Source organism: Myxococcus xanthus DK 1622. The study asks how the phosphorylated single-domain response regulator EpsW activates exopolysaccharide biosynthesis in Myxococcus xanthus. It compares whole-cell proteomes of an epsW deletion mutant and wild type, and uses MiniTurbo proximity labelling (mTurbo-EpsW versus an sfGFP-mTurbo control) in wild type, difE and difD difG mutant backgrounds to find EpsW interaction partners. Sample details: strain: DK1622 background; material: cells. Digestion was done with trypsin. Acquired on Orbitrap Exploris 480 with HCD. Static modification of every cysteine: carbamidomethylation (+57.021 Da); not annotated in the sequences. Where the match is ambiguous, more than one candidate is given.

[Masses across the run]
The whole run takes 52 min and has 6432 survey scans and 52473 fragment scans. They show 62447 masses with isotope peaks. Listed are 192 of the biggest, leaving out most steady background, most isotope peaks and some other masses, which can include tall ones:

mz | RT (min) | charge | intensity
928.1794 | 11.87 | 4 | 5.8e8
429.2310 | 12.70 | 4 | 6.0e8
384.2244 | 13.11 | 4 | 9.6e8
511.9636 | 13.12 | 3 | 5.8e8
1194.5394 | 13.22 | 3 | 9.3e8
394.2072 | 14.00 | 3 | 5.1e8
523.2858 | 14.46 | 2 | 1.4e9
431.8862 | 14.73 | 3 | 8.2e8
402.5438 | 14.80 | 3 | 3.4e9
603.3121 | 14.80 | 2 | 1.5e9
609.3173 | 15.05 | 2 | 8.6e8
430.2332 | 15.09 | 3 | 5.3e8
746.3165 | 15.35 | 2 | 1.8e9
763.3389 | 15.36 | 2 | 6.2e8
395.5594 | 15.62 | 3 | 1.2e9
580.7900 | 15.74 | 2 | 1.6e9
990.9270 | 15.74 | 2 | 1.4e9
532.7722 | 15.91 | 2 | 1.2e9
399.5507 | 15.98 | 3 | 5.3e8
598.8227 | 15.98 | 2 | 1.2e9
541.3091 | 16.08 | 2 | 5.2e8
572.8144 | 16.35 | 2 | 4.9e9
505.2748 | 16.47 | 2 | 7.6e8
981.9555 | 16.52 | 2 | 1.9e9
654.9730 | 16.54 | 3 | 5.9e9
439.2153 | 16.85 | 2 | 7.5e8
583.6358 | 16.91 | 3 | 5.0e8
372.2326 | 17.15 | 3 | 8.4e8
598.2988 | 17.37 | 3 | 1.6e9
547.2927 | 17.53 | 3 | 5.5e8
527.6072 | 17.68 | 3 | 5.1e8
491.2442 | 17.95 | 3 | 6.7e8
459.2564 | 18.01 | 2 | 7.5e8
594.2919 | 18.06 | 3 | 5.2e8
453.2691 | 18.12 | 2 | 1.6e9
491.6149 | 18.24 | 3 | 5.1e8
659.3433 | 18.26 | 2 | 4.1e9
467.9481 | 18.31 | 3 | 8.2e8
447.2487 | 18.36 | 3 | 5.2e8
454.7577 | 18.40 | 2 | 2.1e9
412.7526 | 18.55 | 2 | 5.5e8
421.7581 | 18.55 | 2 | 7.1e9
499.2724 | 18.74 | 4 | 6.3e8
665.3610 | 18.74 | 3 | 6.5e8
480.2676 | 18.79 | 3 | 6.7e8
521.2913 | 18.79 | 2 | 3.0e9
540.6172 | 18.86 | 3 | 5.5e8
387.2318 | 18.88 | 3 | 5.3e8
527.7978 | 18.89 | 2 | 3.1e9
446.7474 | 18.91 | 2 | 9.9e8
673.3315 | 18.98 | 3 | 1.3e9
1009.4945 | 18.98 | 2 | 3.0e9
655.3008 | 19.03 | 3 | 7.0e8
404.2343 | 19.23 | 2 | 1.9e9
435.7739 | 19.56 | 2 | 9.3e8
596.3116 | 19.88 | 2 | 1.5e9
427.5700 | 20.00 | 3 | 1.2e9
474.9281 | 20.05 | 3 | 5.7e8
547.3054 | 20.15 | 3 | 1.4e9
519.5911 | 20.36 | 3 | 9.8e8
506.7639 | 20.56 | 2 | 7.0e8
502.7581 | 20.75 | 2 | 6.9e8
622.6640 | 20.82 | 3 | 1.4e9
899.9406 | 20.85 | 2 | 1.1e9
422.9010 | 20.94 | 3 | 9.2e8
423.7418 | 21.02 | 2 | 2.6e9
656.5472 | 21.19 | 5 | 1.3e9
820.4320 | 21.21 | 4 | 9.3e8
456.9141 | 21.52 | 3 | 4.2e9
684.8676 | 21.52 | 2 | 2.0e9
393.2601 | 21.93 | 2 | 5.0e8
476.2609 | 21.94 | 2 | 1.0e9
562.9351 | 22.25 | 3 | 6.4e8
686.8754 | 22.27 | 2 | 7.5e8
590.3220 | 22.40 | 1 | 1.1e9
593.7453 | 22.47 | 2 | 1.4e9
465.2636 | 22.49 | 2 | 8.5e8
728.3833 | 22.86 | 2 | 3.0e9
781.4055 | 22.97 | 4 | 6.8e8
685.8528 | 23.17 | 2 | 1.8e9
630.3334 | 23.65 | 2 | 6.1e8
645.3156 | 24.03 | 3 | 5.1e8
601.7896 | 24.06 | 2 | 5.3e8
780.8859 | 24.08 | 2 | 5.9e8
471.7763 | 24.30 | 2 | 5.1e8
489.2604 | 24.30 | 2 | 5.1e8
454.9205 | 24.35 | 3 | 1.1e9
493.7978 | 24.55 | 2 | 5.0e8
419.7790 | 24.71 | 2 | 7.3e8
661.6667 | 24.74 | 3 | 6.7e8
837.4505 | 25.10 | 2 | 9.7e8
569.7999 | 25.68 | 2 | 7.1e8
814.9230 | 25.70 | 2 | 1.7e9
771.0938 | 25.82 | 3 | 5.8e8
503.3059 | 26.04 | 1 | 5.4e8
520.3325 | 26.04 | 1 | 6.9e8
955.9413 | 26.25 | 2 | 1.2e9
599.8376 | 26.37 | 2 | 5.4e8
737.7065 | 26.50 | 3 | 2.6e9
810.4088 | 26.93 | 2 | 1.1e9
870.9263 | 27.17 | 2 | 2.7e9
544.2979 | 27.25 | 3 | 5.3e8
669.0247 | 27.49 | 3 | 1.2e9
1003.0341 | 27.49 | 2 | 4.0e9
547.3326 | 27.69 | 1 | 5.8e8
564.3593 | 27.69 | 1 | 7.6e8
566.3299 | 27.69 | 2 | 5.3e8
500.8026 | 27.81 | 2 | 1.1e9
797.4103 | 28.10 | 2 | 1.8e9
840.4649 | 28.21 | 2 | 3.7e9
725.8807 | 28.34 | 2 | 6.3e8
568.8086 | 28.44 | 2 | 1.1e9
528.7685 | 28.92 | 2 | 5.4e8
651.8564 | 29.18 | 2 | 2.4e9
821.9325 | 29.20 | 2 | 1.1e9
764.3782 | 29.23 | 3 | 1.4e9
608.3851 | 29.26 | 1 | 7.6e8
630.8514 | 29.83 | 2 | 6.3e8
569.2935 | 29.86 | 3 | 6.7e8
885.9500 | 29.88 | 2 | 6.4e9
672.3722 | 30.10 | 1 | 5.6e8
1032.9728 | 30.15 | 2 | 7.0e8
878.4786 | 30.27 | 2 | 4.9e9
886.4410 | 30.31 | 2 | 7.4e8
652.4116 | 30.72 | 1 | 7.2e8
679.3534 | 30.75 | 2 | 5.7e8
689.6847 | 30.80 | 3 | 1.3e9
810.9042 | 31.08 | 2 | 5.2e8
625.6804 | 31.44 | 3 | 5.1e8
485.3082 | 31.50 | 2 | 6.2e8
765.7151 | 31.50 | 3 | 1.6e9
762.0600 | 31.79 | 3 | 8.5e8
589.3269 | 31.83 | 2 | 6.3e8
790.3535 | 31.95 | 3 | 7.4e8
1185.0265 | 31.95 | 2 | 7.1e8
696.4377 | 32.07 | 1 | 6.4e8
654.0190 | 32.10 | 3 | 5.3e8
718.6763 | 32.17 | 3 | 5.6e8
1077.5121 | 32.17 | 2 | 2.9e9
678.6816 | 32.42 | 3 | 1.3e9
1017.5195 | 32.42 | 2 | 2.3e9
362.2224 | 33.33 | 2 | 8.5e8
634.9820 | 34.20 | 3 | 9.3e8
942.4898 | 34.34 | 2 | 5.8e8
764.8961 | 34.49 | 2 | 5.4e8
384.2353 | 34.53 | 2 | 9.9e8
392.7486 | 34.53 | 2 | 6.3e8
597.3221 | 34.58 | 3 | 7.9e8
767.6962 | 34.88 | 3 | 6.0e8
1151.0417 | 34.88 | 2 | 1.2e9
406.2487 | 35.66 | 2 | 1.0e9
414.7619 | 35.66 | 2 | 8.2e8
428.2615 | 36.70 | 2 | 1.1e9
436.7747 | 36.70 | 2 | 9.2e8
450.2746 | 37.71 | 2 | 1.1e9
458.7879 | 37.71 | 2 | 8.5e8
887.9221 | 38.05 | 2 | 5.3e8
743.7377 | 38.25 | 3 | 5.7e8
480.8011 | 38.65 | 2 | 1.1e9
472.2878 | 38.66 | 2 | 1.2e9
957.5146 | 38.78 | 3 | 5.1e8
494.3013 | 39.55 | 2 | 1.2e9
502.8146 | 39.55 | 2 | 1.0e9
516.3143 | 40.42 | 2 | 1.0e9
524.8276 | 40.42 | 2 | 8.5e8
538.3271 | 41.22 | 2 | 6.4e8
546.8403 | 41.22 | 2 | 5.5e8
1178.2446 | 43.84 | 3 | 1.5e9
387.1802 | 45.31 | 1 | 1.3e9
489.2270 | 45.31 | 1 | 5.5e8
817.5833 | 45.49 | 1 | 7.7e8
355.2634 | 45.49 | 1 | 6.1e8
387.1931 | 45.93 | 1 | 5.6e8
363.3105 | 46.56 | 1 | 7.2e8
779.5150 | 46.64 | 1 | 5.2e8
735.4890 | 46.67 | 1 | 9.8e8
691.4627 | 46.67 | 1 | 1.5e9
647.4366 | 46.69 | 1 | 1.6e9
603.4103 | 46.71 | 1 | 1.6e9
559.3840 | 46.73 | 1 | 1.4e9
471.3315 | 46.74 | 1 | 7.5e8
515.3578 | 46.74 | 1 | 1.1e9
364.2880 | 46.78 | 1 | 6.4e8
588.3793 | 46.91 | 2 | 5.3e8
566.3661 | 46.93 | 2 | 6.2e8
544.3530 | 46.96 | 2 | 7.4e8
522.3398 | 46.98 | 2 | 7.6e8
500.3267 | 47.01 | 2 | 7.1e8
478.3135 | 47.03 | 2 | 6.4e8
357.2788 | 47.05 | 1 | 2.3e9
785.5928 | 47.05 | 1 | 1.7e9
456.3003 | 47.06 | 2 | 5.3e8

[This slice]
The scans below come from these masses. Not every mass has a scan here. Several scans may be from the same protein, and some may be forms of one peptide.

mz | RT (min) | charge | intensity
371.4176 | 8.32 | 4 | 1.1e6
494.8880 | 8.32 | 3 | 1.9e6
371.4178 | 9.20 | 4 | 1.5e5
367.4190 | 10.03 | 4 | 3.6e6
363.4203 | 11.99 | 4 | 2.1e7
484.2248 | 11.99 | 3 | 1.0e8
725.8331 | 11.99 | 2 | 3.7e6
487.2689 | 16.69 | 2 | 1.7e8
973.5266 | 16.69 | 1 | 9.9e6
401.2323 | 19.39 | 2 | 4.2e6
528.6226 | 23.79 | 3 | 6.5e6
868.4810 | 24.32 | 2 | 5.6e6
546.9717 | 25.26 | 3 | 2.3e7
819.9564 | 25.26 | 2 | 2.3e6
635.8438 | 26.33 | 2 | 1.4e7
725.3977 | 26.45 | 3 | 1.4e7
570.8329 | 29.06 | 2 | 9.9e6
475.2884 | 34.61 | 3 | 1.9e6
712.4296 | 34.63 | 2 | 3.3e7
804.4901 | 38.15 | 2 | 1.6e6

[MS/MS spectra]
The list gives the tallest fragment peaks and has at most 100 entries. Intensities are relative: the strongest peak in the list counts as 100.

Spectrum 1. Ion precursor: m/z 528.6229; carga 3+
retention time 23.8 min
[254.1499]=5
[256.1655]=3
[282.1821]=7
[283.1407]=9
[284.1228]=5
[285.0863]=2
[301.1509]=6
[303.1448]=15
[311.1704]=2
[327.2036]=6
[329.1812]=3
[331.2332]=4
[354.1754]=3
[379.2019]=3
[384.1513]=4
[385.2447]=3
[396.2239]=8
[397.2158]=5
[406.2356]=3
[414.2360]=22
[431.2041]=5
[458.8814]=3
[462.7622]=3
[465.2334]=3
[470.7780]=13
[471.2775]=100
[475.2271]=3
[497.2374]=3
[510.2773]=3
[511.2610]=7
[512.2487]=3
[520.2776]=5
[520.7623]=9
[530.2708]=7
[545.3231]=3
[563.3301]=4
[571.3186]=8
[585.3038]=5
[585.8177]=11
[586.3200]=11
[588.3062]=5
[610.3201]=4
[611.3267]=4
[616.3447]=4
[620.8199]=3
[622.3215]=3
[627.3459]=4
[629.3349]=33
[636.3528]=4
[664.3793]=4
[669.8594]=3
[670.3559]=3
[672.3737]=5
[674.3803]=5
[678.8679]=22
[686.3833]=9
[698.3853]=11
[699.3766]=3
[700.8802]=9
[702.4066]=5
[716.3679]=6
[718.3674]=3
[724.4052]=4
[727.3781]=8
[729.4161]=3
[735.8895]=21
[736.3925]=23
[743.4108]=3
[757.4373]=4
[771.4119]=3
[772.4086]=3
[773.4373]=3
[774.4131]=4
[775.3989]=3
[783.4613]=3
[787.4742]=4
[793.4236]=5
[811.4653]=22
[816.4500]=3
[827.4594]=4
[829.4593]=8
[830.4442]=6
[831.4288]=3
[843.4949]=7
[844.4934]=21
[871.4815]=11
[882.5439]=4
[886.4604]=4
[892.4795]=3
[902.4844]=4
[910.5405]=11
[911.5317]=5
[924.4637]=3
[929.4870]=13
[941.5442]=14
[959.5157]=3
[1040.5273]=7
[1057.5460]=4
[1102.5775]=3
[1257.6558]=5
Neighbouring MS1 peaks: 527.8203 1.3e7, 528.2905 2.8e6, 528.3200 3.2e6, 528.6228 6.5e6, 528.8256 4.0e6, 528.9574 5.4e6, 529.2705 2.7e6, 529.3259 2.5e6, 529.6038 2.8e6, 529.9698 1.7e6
Assignments: 303.14 = y2; 431.20 = y3; 530.27 = y4; 629.33 = y5; 757.44 = y6; 929.49 = y8; 1057.55 = y9; 585.82 = y10++; 1257.66 = y11; 678.87 = y12++; 735.89 = y13++; 327.20 = b3; 414.24 = b4; 1040.53 = y9-NH3; 520.28 = y9-H2O++; 520.76 = y9-NH3++; 620.82 = y11-NH3++; 669.86 = y12-H2O++; 670.36 = y12-NH3++; 727.38 = y13-NH3++; 396.22 = b4-H2O; 283.14 = internal-NVS-H2O; 301.15 = internal-NVS; 311.17 = internal-SLQ-H2O; 329.18 = internal-SLQ; 586.32 = y10++ 13C; 736.39 = y13++ 13C
ID: INVSLQGDKVVQFH, probability 99%
From: Acetyltransferase component of pyruvate dehydrogenase complex (pdhC, Q1D8Y6)

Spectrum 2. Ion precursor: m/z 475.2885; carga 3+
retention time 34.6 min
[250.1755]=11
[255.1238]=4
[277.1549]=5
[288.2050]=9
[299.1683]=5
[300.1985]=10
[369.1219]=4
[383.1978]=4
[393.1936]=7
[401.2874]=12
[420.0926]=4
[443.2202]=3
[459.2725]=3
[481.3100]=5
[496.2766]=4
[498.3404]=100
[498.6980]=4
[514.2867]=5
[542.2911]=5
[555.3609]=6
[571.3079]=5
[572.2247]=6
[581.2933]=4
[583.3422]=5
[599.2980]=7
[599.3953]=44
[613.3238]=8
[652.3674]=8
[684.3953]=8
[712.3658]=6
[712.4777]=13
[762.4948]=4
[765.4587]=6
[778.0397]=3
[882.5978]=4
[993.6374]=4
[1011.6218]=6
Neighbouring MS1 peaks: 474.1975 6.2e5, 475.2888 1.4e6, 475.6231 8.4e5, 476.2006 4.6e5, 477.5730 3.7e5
Assignments: 288.21 = y2; 401.29 = y3; 498.34 = y4; 599.40 = y5; 300.20 = y5++; 712.48 = y6; 1011.62 = y9; 542.29 = b5; 599.30 = b6; 481.31 = y4-NH3; 581.29 = b6-H2O; 514.29 = a5; 571.31 = a6
ID: VALEEGLITPILR, probability 99%
From: Acetyltransferase component of pyruvate dehydrogenase complex (pdhC, Q1D8Y6)

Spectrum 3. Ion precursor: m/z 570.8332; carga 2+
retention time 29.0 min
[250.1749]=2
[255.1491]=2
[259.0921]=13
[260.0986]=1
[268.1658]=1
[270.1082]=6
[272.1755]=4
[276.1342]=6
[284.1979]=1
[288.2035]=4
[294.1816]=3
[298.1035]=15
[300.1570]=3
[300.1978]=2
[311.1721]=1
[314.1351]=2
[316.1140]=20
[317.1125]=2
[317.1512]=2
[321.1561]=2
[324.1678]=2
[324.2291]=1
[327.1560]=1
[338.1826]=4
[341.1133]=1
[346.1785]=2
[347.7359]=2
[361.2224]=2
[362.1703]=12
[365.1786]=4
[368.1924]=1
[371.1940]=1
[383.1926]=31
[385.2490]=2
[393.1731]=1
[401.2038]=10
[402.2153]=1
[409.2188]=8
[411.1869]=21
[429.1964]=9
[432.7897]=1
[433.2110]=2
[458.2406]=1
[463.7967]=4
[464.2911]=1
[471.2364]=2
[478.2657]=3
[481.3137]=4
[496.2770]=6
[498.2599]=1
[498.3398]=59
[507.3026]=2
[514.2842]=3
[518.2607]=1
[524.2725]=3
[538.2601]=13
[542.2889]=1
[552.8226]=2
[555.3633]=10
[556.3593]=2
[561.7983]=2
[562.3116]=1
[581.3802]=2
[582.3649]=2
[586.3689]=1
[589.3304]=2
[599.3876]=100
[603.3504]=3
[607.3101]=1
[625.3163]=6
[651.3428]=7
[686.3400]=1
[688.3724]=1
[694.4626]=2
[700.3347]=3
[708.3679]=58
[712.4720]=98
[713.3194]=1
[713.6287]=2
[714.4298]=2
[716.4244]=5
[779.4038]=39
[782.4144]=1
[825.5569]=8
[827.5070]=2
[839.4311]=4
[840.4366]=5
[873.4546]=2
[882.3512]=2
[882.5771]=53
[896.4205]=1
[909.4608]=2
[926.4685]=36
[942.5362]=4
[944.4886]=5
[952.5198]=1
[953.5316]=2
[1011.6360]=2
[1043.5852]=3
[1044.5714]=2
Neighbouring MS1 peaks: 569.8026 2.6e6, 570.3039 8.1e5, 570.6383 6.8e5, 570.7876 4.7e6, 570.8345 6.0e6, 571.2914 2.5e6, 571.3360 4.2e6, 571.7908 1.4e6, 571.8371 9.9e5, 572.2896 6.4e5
Compared with scan 2, this peptide measures about 283.19 Da lighter. The peaks in common include scan 2's y2, y4, y5, y5++ and y6. Shifted by that mass: scan 2's b5 to 259.09 (b2 here), b6 to 316.11 (b3 here).
Assignments: 288.20 = y2; 498.34 = y4; 599.39 = y5; 300.20 = y5++; 712.47 = y6; 825.56 = y7; 882.58 = y8; 259.09 = b2; 316.11 = b3; 429.20 = b4; 481.31 = y4-NH3; 581.38 = y5-H2O; 582.36 = y5-NH3; 694.46 = y6-H2O; 347.74 = y6-H2O++; 432.79 = y8-H2O++; 298.10 = b3-H2O; 411.19 = b4-H2O; 524.27 = b5-H2O; 625.32 = b6-H2O; 401.20 = a4; 284.20 = internal-GLI; 300.16 = internal-EGL; 324.23 = internal-PIL
ID: EEGLITPILR, probability 99%
From: Acetyltransferase component of pyruvate dehydrogenase complex (pdhC, Q1D8Y6)

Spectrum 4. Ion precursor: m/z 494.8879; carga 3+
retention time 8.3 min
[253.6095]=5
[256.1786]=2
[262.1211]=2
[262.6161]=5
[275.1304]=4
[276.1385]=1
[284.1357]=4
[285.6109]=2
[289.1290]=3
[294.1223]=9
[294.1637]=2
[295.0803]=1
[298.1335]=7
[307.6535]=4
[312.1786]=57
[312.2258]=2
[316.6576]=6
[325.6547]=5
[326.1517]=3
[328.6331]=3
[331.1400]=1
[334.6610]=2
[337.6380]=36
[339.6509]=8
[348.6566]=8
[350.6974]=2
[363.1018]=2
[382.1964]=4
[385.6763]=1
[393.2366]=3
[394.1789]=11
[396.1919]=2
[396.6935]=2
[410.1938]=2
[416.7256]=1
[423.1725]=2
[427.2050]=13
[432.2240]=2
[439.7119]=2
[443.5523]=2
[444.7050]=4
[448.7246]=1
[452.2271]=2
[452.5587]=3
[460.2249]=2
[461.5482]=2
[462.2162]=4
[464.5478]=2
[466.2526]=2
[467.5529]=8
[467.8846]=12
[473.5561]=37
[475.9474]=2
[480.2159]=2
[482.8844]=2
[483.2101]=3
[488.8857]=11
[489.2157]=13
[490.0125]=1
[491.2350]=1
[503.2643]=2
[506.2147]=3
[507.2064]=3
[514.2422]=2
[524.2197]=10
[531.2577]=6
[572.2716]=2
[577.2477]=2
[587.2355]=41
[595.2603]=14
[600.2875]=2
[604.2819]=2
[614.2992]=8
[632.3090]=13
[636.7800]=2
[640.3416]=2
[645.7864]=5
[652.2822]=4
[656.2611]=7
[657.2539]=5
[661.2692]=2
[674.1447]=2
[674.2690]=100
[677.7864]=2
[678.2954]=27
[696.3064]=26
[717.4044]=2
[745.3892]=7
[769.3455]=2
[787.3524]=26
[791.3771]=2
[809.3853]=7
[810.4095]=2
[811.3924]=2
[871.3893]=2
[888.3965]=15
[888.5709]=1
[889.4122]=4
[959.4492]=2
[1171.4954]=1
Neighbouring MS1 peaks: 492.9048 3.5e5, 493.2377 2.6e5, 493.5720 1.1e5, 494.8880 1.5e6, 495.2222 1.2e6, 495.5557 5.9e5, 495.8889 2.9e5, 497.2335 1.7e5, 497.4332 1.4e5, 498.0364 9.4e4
Assignments: 312.18 = y2; 427.21 = y3; 587.24 = y4; 294.12 = y4++; 674.27 = y5; 337.64 = y5++; 787.35 = y6; 394.18 = y6++; 888.40 = y7; 444.71 = y7++; 959.45 = y8; 480.22 = y8++; 677.79 = y11++; 276.14 = b2; 423.17 = b3; 524.22 = b4; 262.62 = b4++; 595.26 = b5; 298.13 = b5++; 696.31 = b6; 348.66 = b6++; 809.39 = b7; 1171.50 = b10; 285.61 = y4-NH3++; 656.26 = y5-H2O; 328.63 = y5-H2O++; 769.35 = y6-H2O; 645.79 = y11-CH4SO++; 460.22 = b4-CH4SO; 506.21 = b4-H2O; 253.61 = b4-H2O++; 531.26 = b5-CH4SO; 577.25 = b5-H2O; 289.13 = b5-H2O++; 632.31 = b6-CH4SO; 678.30 = b6-H2O; 339.65 = b6-H2O++; 745.39 = b7-CH4SO; 791.38 = b7-H2O; 396.19 = b7-H2O++; 439.71 = b8-H2O++; 473.56 = precursor-CH4SO+++; 488.89 = precursor-H2O+++; 489.22 = precursor-NH3+++; 295.08 = internal-M[Oxidation]M[Oxidation]
ID: KM[Oxidation]M[Oxidation]TATLSCDHR, probability 99%
From: Acetyltransferase component of pyruvate dehydrogenase complex (pdhC, Q1D8Y6)

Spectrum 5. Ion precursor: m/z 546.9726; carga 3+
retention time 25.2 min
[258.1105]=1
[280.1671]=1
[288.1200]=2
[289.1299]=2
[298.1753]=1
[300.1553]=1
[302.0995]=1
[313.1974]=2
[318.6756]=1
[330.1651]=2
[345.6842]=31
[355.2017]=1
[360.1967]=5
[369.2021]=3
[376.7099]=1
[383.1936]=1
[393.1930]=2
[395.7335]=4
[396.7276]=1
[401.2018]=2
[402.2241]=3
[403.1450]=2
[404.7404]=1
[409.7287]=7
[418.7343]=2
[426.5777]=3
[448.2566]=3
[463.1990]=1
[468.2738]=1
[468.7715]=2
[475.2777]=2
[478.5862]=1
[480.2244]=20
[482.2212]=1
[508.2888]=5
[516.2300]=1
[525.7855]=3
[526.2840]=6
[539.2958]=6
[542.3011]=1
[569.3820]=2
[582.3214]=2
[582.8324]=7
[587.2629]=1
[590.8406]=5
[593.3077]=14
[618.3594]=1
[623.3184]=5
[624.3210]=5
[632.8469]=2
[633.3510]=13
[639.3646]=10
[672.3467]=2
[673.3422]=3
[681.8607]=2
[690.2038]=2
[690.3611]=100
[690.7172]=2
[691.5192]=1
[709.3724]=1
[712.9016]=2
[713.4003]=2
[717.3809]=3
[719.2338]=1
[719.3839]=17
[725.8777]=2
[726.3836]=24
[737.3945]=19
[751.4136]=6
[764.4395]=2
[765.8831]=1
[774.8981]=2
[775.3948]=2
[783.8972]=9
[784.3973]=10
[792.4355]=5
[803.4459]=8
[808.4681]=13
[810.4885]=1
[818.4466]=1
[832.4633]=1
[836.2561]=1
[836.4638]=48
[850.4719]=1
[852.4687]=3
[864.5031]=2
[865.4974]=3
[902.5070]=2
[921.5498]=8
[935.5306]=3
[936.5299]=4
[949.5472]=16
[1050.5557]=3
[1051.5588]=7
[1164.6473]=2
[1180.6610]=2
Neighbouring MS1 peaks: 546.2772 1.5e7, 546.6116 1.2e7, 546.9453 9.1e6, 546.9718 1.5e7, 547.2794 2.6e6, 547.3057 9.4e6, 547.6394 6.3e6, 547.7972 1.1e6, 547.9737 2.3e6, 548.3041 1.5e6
Assignments: 393.19 = y3; 480.22 = y4; 593.31 = y5; 690.36 = y6; 345.68 = y6++; 803.45 = y7; 402.22 = y7++; 902.51 = y8; 313.20 = b3; 539.30 = b5; 318.68 = b6++; 737.39 = b7; 369.20 = b7++; 836.46 = b8; 418.73 = b8++; 949.55 = b9; 475.28 = b9++; 289.13 = y2-NH3; 463.20 = y4-NH3; 672.35 = y6-H2O; 542.30 = y10-NH3++; 719.38 = b7-H2O; 360.20 = b7-H2O++; 818.45 = b8-H2O; 409.73 = b8-H2O++; 808.47 = a8; 921.55 = a9; 280.17 = internal-PTV-H2O; 298.18 = internal-PTV
ID: GVRPEPTVLPLSSMR, probability 99%
From: Acetyltransferase component of pyruvate dehydrogenase complex (pdhC, Q1D8Y6)

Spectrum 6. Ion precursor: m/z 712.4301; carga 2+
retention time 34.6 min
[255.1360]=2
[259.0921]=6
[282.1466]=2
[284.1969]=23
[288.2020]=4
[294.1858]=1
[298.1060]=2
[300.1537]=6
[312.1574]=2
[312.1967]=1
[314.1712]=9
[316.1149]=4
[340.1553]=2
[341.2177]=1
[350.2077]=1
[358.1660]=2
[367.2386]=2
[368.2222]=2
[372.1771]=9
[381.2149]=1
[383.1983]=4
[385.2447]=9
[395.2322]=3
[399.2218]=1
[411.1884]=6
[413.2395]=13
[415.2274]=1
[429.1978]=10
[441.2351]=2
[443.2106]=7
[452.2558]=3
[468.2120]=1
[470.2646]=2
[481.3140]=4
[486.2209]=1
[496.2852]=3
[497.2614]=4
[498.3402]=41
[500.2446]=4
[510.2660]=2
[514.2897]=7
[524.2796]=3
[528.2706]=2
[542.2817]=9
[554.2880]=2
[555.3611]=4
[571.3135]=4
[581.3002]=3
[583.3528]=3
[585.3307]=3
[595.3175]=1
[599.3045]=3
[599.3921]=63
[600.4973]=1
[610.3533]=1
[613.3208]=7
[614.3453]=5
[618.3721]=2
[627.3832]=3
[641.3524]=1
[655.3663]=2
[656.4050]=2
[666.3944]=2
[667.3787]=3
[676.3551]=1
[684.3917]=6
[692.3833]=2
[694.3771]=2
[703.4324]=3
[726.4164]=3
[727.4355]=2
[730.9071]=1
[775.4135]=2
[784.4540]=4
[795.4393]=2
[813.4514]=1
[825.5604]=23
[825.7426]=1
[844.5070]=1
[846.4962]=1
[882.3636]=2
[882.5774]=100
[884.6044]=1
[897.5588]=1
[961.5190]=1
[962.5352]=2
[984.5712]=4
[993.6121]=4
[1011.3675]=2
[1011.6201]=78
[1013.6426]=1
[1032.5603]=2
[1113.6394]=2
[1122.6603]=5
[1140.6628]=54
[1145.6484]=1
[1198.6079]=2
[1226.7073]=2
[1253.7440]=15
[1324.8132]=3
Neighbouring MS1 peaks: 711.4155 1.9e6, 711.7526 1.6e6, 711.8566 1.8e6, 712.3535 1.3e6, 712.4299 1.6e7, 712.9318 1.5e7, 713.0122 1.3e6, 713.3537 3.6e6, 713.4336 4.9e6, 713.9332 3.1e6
The same neutral mass as scan 2, at another charge and at about the same time. Recurring here: that scan's b5, b6, y2, y4, y5 and y9.
Assignments: 288.20 = y2; 498.34 = y4; 599.39 = y5; 825.56 = y7; 882.58 = y8; 1011.62 = y9; 1140.66 = y10; 1253.74 = y11; 627.38 = y11++; 284.20 = b3; 413.24 = b4; 542.28 = b5; 599.30 = b6; 481.31 = y4-NH3; 993.61 = y9-H2O; 1122.66 = y10-H2O; 618.37 = y11-H2O++; 395.23 = b4-H2O; 694.38 = b7-H2O; 385.24 = a4; 514.29 = a5; 259.09 = internal-EE; 282.15 = internal-EGL-H2O; 298.11 = internal-EEG-H2O; 300.15 = internal-EGL; 314.17 = internal-ALE; 316.11 = internal-EEG; 372.18 = internal-LEE; 429.20 = internal-LEEG; 443.21 = internal-ALEE
ID: VALEEGLITPILR, probability 99%
From: Acetyltransferase component of pyruvate dehydrogenase complex (pdhC, Q1D8Y6)

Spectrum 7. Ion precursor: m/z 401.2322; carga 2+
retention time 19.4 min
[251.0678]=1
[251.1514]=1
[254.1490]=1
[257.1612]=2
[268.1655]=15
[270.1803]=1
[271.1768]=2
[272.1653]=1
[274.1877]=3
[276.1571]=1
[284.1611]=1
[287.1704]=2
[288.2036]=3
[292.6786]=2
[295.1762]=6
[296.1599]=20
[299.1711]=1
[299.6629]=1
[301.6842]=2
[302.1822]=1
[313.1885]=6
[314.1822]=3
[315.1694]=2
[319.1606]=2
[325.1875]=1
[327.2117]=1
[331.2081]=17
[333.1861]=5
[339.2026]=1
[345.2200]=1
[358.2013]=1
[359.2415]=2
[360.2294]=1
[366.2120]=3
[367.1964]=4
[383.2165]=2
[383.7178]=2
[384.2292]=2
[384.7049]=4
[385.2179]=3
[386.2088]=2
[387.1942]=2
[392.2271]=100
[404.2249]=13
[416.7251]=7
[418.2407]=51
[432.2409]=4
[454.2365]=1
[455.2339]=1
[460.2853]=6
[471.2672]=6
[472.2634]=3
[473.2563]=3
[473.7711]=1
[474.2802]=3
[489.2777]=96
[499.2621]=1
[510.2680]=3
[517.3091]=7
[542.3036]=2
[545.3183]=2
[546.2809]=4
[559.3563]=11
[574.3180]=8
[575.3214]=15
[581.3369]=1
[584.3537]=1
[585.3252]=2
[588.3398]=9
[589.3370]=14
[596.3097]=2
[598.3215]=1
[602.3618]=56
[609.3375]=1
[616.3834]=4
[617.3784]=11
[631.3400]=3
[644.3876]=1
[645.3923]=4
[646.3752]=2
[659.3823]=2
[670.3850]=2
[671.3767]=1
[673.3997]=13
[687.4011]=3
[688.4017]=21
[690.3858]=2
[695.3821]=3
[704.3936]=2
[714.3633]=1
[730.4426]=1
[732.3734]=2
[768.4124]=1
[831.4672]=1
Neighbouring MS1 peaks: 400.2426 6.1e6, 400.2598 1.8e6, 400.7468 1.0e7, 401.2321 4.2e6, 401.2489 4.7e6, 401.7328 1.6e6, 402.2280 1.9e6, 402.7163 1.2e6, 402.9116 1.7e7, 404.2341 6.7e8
Assignments: 274.19 = y2; 331.21 = y3; 418.24 = y4; 489.28 = y5; 602.36 = y6; 301.68 = y6++; 673.40 = y7; 313.19 = b3; 257.16 = y2-NH3; 314.18 = y3-NH3; 471.27 = y5-H2O; 584.35 = y6-H2O; 292.68 = y6-H2O++; 295.18 = b3-H2O; 296.16 = b3-NH3; 366.21 = b4-H2O; 367.20 = b4-NH3; 510.27 = b6-H2O; 609.34 = b7-H2O; 392.23 = precursor-H2O++
ID: QAIASGVR, probability 99%
From: Acetyltransferase component of pyruvate dehydrogenase complex (pdhC, Q1D8Y6)

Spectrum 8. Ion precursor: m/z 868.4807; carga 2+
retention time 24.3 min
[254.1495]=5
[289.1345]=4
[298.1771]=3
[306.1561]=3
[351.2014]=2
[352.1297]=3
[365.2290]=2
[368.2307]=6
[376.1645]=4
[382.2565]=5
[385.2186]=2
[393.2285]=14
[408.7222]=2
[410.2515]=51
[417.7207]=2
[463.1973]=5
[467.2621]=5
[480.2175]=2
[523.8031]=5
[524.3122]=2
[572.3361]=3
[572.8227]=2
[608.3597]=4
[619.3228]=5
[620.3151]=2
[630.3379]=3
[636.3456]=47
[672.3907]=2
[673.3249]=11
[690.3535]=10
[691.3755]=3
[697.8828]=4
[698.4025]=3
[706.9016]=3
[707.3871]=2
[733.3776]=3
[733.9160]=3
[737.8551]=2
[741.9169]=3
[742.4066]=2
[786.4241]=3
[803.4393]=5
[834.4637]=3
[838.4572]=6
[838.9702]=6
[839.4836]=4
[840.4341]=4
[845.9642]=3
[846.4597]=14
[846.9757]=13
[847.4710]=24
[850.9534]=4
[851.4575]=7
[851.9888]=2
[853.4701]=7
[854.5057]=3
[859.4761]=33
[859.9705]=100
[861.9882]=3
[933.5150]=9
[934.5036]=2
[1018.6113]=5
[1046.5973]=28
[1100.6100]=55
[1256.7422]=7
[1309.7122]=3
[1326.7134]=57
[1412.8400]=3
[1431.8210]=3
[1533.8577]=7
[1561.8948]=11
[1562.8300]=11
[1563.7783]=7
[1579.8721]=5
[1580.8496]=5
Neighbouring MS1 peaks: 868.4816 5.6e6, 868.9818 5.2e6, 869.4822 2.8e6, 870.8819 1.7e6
Against scan 5, the neutral mass is about 97.05 Da heavier. Recurring here: that scan's y4, y6 and y7. Shifted by that mass, divided by the ion's charge: scan 5's b3 to 410.25 (b4 here), b5 to 636.35 (b6 here), b7++ to 417.72 (b8++ here), b8 to 933.52 (b9 here), b8++ to 467.26 (b9++ here).
Assignments: 306.16 = y2; 480.22 = y4; 690.35 = y6; 803.44 = y7; 1100.61 = y10; 1326.71 = y12; 741.92 = y13++; 254.15 = b3; 410.25 = b4; 636.35 = b6; 417.72 = b8++; 933.52 = b9; 467.26 = b9++; 1046.60 = b10; 523.80 = b10++; 572.34 = b11++; 1256.74 = b12; 672.39 = b13++; 289.13 = y2-NH3; 376.16 = y3-NH3; 463.20 = y4-NH3; 673.32 = y6-NH3; 786.42 = y7-NH3; 393.23 = b4-NH3; 619.32 = b6-NH3; 408.72 = b8-H2O++; 706.90 = b14-H2O++; 707.39 = b14-NH3++; 382.26 = a4; 859.48 = precursor-H2O++; 859.97 = precursor-NH3++; 298.18 = internal-PTV
ID: PGVRPEPTVLPLSSMR, probability 99%
From: Acetyltransferase component of pyruvate dehydrogenase complex (pdhC, Q1D8Y6)

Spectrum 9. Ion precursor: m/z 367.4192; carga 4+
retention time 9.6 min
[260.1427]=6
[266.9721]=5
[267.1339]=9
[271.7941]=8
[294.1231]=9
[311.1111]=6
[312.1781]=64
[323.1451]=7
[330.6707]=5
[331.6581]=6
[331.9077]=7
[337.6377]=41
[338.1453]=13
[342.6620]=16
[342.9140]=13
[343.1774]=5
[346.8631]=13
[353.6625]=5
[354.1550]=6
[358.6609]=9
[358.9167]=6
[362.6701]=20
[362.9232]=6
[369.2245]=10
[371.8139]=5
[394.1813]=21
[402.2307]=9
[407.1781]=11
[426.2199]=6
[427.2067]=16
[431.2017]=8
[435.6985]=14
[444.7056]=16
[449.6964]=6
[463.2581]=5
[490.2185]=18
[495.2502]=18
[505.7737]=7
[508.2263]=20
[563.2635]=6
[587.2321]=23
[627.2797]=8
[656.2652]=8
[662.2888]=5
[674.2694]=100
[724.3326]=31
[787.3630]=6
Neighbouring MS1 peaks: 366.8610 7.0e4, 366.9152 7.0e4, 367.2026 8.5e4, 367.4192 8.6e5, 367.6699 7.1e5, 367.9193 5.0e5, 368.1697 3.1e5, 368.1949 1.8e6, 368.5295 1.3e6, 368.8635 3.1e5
Against scan 4, this peptide measures about 15.99 Da lighter. Shared peaks include scan 4's y3, y4, y4++, y5, y5++, y6, y6++ and y7++. Shifted by that mass: scan 4's b2 to 260.14, b3 to 407.18, b4 to 508.23.
Assignments: 312.18 = y2; 427.21 = y3; 587.23 = y4; 294.12 = y4++; 674.27 = y5; 337.64 = y5++; 787.36 = y6; 394.18 = y6++; 444.71 = y7++; 260.14 = b2; 407.18 = b3; 508.23 = b4; 656.27 = y5-H2O; 435.70 = y7-H2O++; 490.22 = b4-H2O; 331.66 = b6-H2O++; 362.92 = precursor-H2O++++
ID: KMM[Oxidation]TATLSCDHR, probability 80% / KM[Oxidation]MTATLSCDHR, probability 15%
From: Acetyltransferase component of pyruvate dehydrogenase complex (pdhC, Q1D8Y6)

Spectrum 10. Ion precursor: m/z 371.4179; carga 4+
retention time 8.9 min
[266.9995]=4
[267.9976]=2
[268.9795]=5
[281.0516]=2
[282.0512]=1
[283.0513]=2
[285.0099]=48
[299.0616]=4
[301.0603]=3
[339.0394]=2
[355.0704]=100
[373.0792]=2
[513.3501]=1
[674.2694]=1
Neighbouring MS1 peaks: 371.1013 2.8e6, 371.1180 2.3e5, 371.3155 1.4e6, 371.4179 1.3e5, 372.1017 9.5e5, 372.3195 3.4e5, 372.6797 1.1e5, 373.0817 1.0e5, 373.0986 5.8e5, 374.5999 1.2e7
Assignments: 674.27 = y5
ID: KM[Oxidation]M[Oxidation]TATLSCDHR, probability 60%
From: Acetyltransferase component of pyruvate dehydrogenase complex (pdhC, Q1D8Y6), if the peptide is right

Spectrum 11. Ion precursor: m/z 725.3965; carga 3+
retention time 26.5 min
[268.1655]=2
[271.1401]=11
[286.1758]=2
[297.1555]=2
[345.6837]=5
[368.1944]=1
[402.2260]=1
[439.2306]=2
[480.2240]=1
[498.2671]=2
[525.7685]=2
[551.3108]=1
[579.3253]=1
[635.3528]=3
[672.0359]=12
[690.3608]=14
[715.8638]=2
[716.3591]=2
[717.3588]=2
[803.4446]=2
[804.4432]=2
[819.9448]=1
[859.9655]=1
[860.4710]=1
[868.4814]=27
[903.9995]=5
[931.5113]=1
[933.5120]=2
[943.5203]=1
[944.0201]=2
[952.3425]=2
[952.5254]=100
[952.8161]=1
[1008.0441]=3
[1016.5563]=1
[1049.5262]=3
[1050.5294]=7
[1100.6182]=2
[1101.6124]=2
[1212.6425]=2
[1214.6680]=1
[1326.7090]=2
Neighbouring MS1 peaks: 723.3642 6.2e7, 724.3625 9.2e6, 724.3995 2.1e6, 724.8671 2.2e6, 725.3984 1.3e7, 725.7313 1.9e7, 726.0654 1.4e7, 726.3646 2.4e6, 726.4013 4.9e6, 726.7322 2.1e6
Relative to scan 8, this peptide measures about 438.22 Da heavier. Recurring here: scan 8's y4, y6, y7, y10 and y12.
Assignments: 480.22 = y4; 297.16 = y5++; 690.36 = y6; 345.68 = y6++; 803.44 = y7; 402.23 = y7++; 1100.62 = y10; 1326.71 = y12; 868.48 = y16++; 904.00 = y17++; 952.53 = y18++; 635.35 = y18+++; 1016.56 = y19++; 271.14 = b3; 368.19 = b4; 439.23 = b5; 859.97 = y16-NH3++; 943.52 = y18-H2O++; 944.02 = y18-NH3++; 1008.04 = y19-NH3++; 804.44 = y7 13C; 860.47 = y16-NH3++ 13C; 1101.61 = y10 13C
ID: AAQPAPGVRPEPTVLPLSSMR, probability 99%
From: Acetyltransferase component of pyruvate dehydrogenase complex (pdhC, Q1D8Y6)

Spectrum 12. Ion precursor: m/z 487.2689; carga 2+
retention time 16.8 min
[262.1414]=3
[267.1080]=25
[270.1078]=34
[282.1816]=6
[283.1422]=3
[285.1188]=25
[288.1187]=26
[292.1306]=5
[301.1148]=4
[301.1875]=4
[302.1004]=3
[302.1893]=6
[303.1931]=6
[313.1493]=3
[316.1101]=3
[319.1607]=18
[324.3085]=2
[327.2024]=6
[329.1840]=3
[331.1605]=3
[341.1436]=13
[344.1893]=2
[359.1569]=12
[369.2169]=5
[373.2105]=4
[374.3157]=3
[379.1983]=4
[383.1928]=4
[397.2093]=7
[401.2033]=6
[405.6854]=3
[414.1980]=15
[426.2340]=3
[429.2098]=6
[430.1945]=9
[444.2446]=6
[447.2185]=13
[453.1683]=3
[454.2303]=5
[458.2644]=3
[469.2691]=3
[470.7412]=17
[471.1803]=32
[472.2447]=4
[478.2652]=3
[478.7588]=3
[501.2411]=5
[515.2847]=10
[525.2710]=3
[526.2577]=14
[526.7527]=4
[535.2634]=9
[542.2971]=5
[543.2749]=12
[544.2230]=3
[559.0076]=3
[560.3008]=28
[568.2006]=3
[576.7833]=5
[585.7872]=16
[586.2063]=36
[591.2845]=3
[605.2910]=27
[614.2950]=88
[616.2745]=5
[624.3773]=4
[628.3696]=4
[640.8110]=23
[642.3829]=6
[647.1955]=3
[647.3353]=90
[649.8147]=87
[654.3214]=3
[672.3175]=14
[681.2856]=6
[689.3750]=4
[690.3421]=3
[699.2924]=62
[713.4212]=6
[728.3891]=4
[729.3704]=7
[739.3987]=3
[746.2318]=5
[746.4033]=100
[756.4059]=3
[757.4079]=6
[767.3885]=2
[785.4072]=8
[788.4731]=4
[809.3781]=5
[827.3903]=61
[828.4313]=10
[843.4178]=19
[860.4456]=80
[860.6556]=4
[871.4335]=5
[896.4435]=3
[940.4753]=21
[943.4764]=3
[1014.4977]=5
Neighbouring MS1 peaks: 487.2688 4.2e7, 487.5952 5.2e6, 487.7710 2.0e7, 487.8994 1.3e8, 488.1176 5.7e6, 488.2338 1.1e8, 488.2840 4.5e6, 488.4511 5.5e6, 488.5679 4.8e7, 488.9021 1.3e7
Against scan 1, this peptide measures about 610.32 Da lighter. Recurring here: that scan's b3. Shifted by that mass: scan 1's y8 to 319.16 (y3 here), y9 to 447.22 (y4 here), y11 to 647.34 (y6 here).
Assignments: 262.14 = y2; 319.16 = y3; 447.22 = y4; 560.30 = y5; 647.34 = y6; 746.40 = y7; 860.45 = y8; 327.20 = b3; 429.21 = y4-H2O; 430.19 = y4-NH3; 542.30 = y5-H2O; 543.27 = y5-NH3; 728.39 = y7-H2O; 729.37 = y7-NH3; 843.42 = y8-NH3; 397.21 = b4-NH3; 478.27 = precursor-H2O++; 478.76 = precursor-NH3++; 301.11 = internal-QGD; 329.18 = internal-SLQ; 414.20 = internal-LQGD
ID: INVSLQGDK, probability 99%
From: Acetyltransferase component of pyruvate dehydrogenase complex (pdhC, Q1D8Y6)

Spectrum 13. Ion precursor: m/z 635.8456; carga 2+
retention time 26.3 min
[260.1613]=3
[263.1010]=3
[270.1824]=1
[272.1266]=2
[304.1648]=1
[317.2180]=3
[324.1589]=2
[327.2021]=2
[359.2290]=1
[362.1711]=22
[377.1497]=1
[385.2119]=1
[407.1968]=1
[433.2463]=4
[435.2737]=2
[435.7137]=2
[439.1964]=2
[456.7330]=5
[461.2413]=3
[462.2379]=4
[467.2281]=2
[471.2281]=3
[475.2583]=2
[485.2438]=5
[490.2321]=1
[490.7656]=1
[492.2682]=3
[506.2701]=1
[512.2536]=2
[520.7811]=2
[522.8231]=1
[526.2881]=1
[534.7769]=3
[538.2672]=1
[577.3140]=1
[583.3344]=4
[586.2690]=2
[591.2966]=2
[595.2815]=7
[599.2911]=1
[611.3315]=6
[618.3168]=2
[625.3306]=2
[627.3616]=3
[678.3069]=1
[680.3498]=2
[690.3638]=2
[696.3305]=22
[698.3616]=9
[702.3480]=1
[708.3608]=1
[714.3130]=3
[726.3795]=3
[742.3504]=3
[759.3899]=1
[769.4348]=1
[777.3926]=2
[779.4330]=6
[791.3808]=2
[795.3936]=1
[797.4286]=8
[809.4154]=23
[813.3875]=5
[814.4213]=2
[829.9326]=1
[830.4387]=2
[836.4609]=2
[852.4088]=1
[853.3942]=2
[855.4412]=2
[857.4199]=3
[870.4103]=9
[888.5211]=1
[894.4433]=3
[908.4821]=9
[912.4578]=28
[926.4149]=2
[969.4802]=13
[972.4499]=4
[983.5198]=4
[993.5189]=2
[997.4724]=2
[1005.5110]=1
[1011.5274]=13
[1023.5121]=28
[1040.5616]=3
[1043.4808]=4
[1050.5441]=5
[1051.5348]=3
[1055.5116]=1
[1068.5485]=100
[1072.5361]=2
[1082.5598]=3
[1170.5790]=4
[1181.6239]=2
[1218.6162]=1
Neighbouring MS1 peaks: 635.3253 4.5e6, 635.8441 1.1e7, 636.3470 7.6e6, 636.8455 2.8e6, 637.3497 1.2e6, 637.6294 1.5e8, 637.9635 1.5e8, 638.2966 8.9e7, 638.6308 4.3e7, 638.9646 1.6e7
Assignments: 260.16 = y3; 359.23 = y4; 1072.54 = y10; 327.20 = b3; 611.33 = b5; 698.36 = b6; 797.43 = b7; 912.46 = b8; 456.73 = b8++; 1011.53 = b9; 506.27 = b9++; 1068.55 = b10; 534.78 = b10++; 1181.62 = b11; 1055.51 = y10-NH3; 680.35 = b6-H2O; 894.44 = b8-H2O; 993.52 = b9-H2O; 1050.54 = b10-H2O; 583.33 = a5; 769.43 = a7; 270.18 = internal-VGI; 272.13 = internal-DVG; 439.20 = internal-HSVD
ID: VVQFHSVDVGIA, probability 99%
From: Acetyltransferase component of pyruvate dehydrogenase complex (pdhC, Q1D8Y6)

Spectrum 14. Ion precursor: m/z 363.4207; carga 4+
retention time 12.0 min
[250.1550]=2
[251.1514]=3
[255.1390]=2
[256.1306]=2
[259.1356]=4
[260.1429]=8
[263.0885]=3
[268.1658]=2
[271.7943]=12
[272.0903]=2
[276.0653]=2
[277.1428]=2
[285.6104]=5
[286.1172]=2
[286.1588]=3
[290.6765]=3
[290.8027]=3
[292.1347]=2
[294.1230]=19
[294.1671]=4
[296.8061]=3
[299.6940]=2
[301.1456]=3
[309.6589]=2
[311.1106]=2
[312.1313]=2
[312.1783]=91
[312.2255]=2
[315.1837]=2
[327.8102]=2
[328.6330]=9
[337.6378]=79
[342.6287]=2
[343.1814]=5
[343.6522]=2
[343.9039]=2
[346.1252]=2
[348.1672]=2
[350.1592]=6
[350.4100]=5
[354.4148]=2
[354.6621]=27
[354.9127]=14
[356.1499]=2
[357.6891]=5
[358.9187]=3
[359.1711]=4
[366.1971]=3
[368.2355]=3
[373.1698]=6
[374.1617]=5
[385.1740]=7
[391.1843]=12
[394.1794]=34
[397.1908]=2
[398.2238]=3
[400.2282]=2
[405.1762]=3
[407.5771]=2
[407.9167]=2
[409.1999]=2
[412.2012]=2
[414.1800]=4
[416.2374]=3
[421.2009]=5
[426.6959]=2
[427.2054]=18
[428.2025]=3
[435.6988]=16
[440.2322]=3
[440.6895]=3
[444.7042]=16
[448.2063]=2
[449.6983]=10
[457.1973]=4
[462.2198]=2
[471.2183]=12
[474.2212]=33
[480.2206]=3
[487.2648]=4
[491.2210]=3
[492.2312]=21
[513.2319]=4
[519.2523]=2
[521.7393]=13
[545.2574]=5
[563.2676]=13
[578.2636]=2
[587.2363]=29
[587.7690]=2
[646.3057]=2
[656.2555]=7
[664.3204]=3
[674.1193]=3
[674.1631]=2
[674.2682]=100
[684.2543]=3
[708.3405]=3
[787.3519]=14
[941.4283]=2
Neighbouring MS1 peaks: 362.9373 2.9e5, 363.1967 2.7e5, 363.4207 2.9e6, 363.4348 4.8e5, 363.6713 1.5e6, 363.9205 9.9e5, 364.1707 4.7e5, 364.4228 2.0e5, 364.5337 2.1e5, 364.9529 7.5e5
Compared with scan 4, the neutral mass is about 31.99 Da lighter. Recurring here: that scan's y4, y4++, y5, y5++, y6, y6++, y7++ and y8++. Moved by the same mass: scan 4's b3 to 391.18, b4 to 492.23, b5 to 563.27, b6 to 664.32.
Assignments: 312.18 = y2; 427.21 = y3; 587.24 = y4; 294.12 = y4++; 674.27 = y5; 337.64 = y5++; 787.35 = y6; 394.18 = y6++; 444.70 = y7++; 296.81 = y7+++; 480.22 = y8++; 260.14 = b2; 391.18 = b3; 492.23 = b4; 563.27 = b5; 664.32 = b6; 294.17 = y2-H2O; 285.61 = y4-NH3++; 656.26 = y5-H2O; 328.63 = y5-H2O++; 385.17 = y6-H2O++; 435.70 = y7-H2O++; 941.43 = y8-H2O; 471.22 = y8-H2O++; 521.74 = y9-H2O++; 373.17 = b3-H2O; 474.22 = b4-H2O; 545.26 = b5-H2O; 646.31 = b6-H2O; 358.92 = precursor-H2O++++; 263.09 = internal-MM; 276.07 = internal-CD; 359.17 = precursor-H2O++++ 13C
ID: KMMTATLSCDHR, probability 99%
From: Acetyltransferase component of pyruvate dehydrogenase complex (pdhC, Q1D8Y6)

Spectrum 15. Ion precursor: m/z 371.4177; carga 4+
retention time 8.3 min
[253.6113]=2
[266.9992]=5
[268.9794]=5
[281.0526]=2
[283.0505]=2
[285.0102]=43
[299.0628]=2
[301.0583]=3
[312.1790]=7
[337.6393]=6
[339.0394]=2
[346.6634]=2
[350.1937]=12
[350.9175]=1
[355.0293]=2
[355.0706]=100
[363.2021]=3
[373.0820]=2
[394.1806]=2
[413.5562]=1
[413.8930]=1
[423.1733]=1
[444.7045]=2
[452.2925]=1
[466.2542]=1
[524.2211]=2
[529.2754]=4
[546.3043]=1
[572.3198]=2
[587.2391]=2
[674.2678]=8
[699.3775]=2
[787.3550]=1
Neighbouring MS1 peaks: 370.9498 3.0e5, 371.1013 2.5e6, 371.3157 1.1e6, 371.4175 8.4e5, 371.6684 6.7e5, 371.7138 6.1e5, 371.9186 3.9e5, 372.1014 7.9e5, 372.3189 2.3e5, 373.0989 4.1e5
The same neutral mass as scan 4, at another charge and at about the same time. Recurring here: that scan's b4, y2, y4, y5, y5++, y6, y6++ and y7++.
Assignments: 312.18 = y2; 587.24 = y4; 674.27 = y5; 337.64 = y5++; 787.36 = y6; 394.18 = y6++; 444.70 = y7++; 423.17 = b3; 524.22 = b4; 253.61 = b4-H2O++
ID: KM[Oxidation]M[Oxidation]TATLSCDHR, probability 90%
From: Acetyltransferase component of pyruvate dehydrogenase complex (pdhC, Q1D8Y6)

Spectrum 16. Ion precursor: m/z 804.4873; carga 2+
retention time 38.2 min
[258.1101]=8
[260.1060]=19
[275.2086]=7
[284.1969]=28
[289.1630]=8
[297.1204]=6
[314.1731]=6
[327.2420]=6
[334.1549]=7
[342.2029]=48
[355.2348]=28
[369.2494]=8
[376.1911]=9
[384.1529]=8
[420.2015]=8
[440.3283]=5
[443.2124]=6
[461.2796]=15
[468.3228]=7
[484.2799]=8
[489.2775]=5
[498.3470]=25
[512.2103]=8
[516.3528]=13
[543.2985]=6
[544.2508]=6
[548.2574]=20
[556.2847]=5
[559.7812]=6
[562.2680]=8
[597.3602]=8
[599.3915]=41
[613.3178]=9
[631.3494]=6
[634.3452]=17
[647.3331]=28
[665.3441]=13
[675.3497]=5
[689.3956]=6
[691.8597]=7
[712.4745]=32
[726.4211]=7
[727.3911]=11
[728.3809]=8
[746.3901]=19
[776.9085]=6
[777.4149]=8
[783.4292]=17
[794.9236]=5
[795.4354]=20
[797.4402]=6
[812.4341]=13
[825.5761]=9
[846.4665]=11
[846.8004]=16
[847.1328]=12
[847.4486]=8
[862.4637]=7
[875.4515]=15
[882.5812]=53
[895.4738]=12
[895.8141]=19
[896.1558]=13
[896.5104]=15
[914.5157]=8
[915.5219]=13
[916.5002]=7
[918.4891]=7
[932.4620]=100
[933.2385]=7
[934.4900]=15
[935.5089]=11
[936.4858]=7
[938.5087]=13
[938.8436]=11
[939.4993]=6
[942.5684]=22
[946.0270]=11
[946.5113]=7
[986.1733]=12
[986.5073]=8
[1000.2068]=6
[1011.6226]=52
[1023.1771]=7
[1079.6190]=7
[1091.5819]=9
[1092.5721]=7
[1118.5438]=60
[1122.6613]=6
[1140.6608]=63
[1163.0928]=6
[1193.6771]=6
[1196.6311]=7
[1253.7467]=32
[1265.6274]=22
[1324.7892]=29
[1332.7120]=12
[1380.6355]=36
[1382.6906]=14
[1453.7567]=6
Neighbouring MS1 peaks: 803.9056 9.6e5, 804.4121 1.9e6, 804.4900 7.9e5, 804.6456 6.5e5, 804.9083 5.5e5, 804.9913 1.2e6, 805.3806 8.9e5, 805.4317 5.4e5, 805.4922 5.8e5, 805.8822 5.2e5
Compared with scan 6, the neutral mass is about 184.11 Da heavier. Recurring here: that scan's y4, y5, y8, y9, y10 and y11. Shifted by that mass: scan 6's b3 to 468.32 (b5 here), b4 to 597.36 (b6 here), b6 to 783.43 (b8 here).
Assignments: 498.35 = y4; 599.39 = y5; 712.47 = y6; 882.58 = y8; 1011.62 = y9; 1140.66 = y10; 1253.75 = y11; 1324.79 = y12; 284.20 = b3; 355.23 = b4; 468.32 = b5; 597.36 = b6; 783.43 = b8; 896.51 = b9; 1122.66 = y10-H2O; 327.24 = a4; 440.33 = a5; 314.17 = internal-ALE; 443.21 = internal-ALEE
ID: IAVALEEGLITPILR, probability 99%
From: Acetyltransferase component of pyruvate dehydrogenase complex (pdhC, Q1D8Y6)

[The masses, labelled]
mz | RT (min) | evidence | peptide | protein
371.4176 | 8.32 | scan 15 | KM[Oxidation]M[Oxidation]TATLSCDHR | pdhC
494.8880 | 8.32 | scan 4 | KM[Oxidation]M[Oxidation]TATLSCDHR | pdhC
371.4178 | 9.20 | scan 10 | KM[Oxidation]M[Oxidation]TATLSCDHR (uncertain) | pdhC, if the peptide is right
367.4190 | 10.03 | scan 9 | KMM[Oxidation]TATLSCDHR (site uncertain) | pdhC
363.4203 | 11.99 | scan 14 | KMMTATLSCDHR | pdhC
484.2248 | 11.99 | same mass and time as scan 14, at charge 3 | KMMTATLSCDHR | pdhC
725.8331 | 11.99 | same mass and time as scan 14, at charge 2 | KMMTATLSCDHR | pdhC
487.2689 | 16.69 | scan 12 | INVSLQGDK | pdhC
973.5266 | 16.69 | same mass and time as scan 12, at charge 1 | INVSLQGDK | pdhC
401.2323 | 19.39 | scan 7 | QAIASGVR | pdhC
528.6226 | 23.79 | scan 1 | INVSLQGDKVVQFH | pdhC
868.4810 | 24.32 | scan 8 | PGVRPEPTVLPLSSMR | pdhC
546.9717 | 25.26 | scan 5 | GVRPEPTVLPLSSMR | pdhC
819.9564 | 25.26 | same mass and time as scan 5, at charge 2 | GVRPEPTVLPLSSMR | pdhC
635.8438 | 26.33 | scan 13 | VVQFHSVDVGIA | pdhC
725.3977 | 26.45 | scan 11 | AAQPAPGVRPEPTVLPLSSMR | pdhC
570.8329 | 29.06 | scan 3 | EEGLITPILR | pdhC
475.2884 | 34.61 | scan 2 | VALEEGLITPILR | pdhC
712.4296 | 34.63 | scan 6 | VALEEGLITPILR | pdhC
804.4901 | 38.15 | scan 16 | IAVALEEGLITPILR | pdhC

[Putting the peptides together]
- Scans 1, 2, 3, 4, 5, 6, 7, 8, 9, 11, 12, 13, 14, 15 and 16: 11 peptides of Acetyltransferase component of pyruvate dehydrogenase complex (pdhC, Q1D8Y6). These scans cover residues 294-314, 376-409, 417-424 and 490-501 of its 527 residues. Scan 10 may belong here too.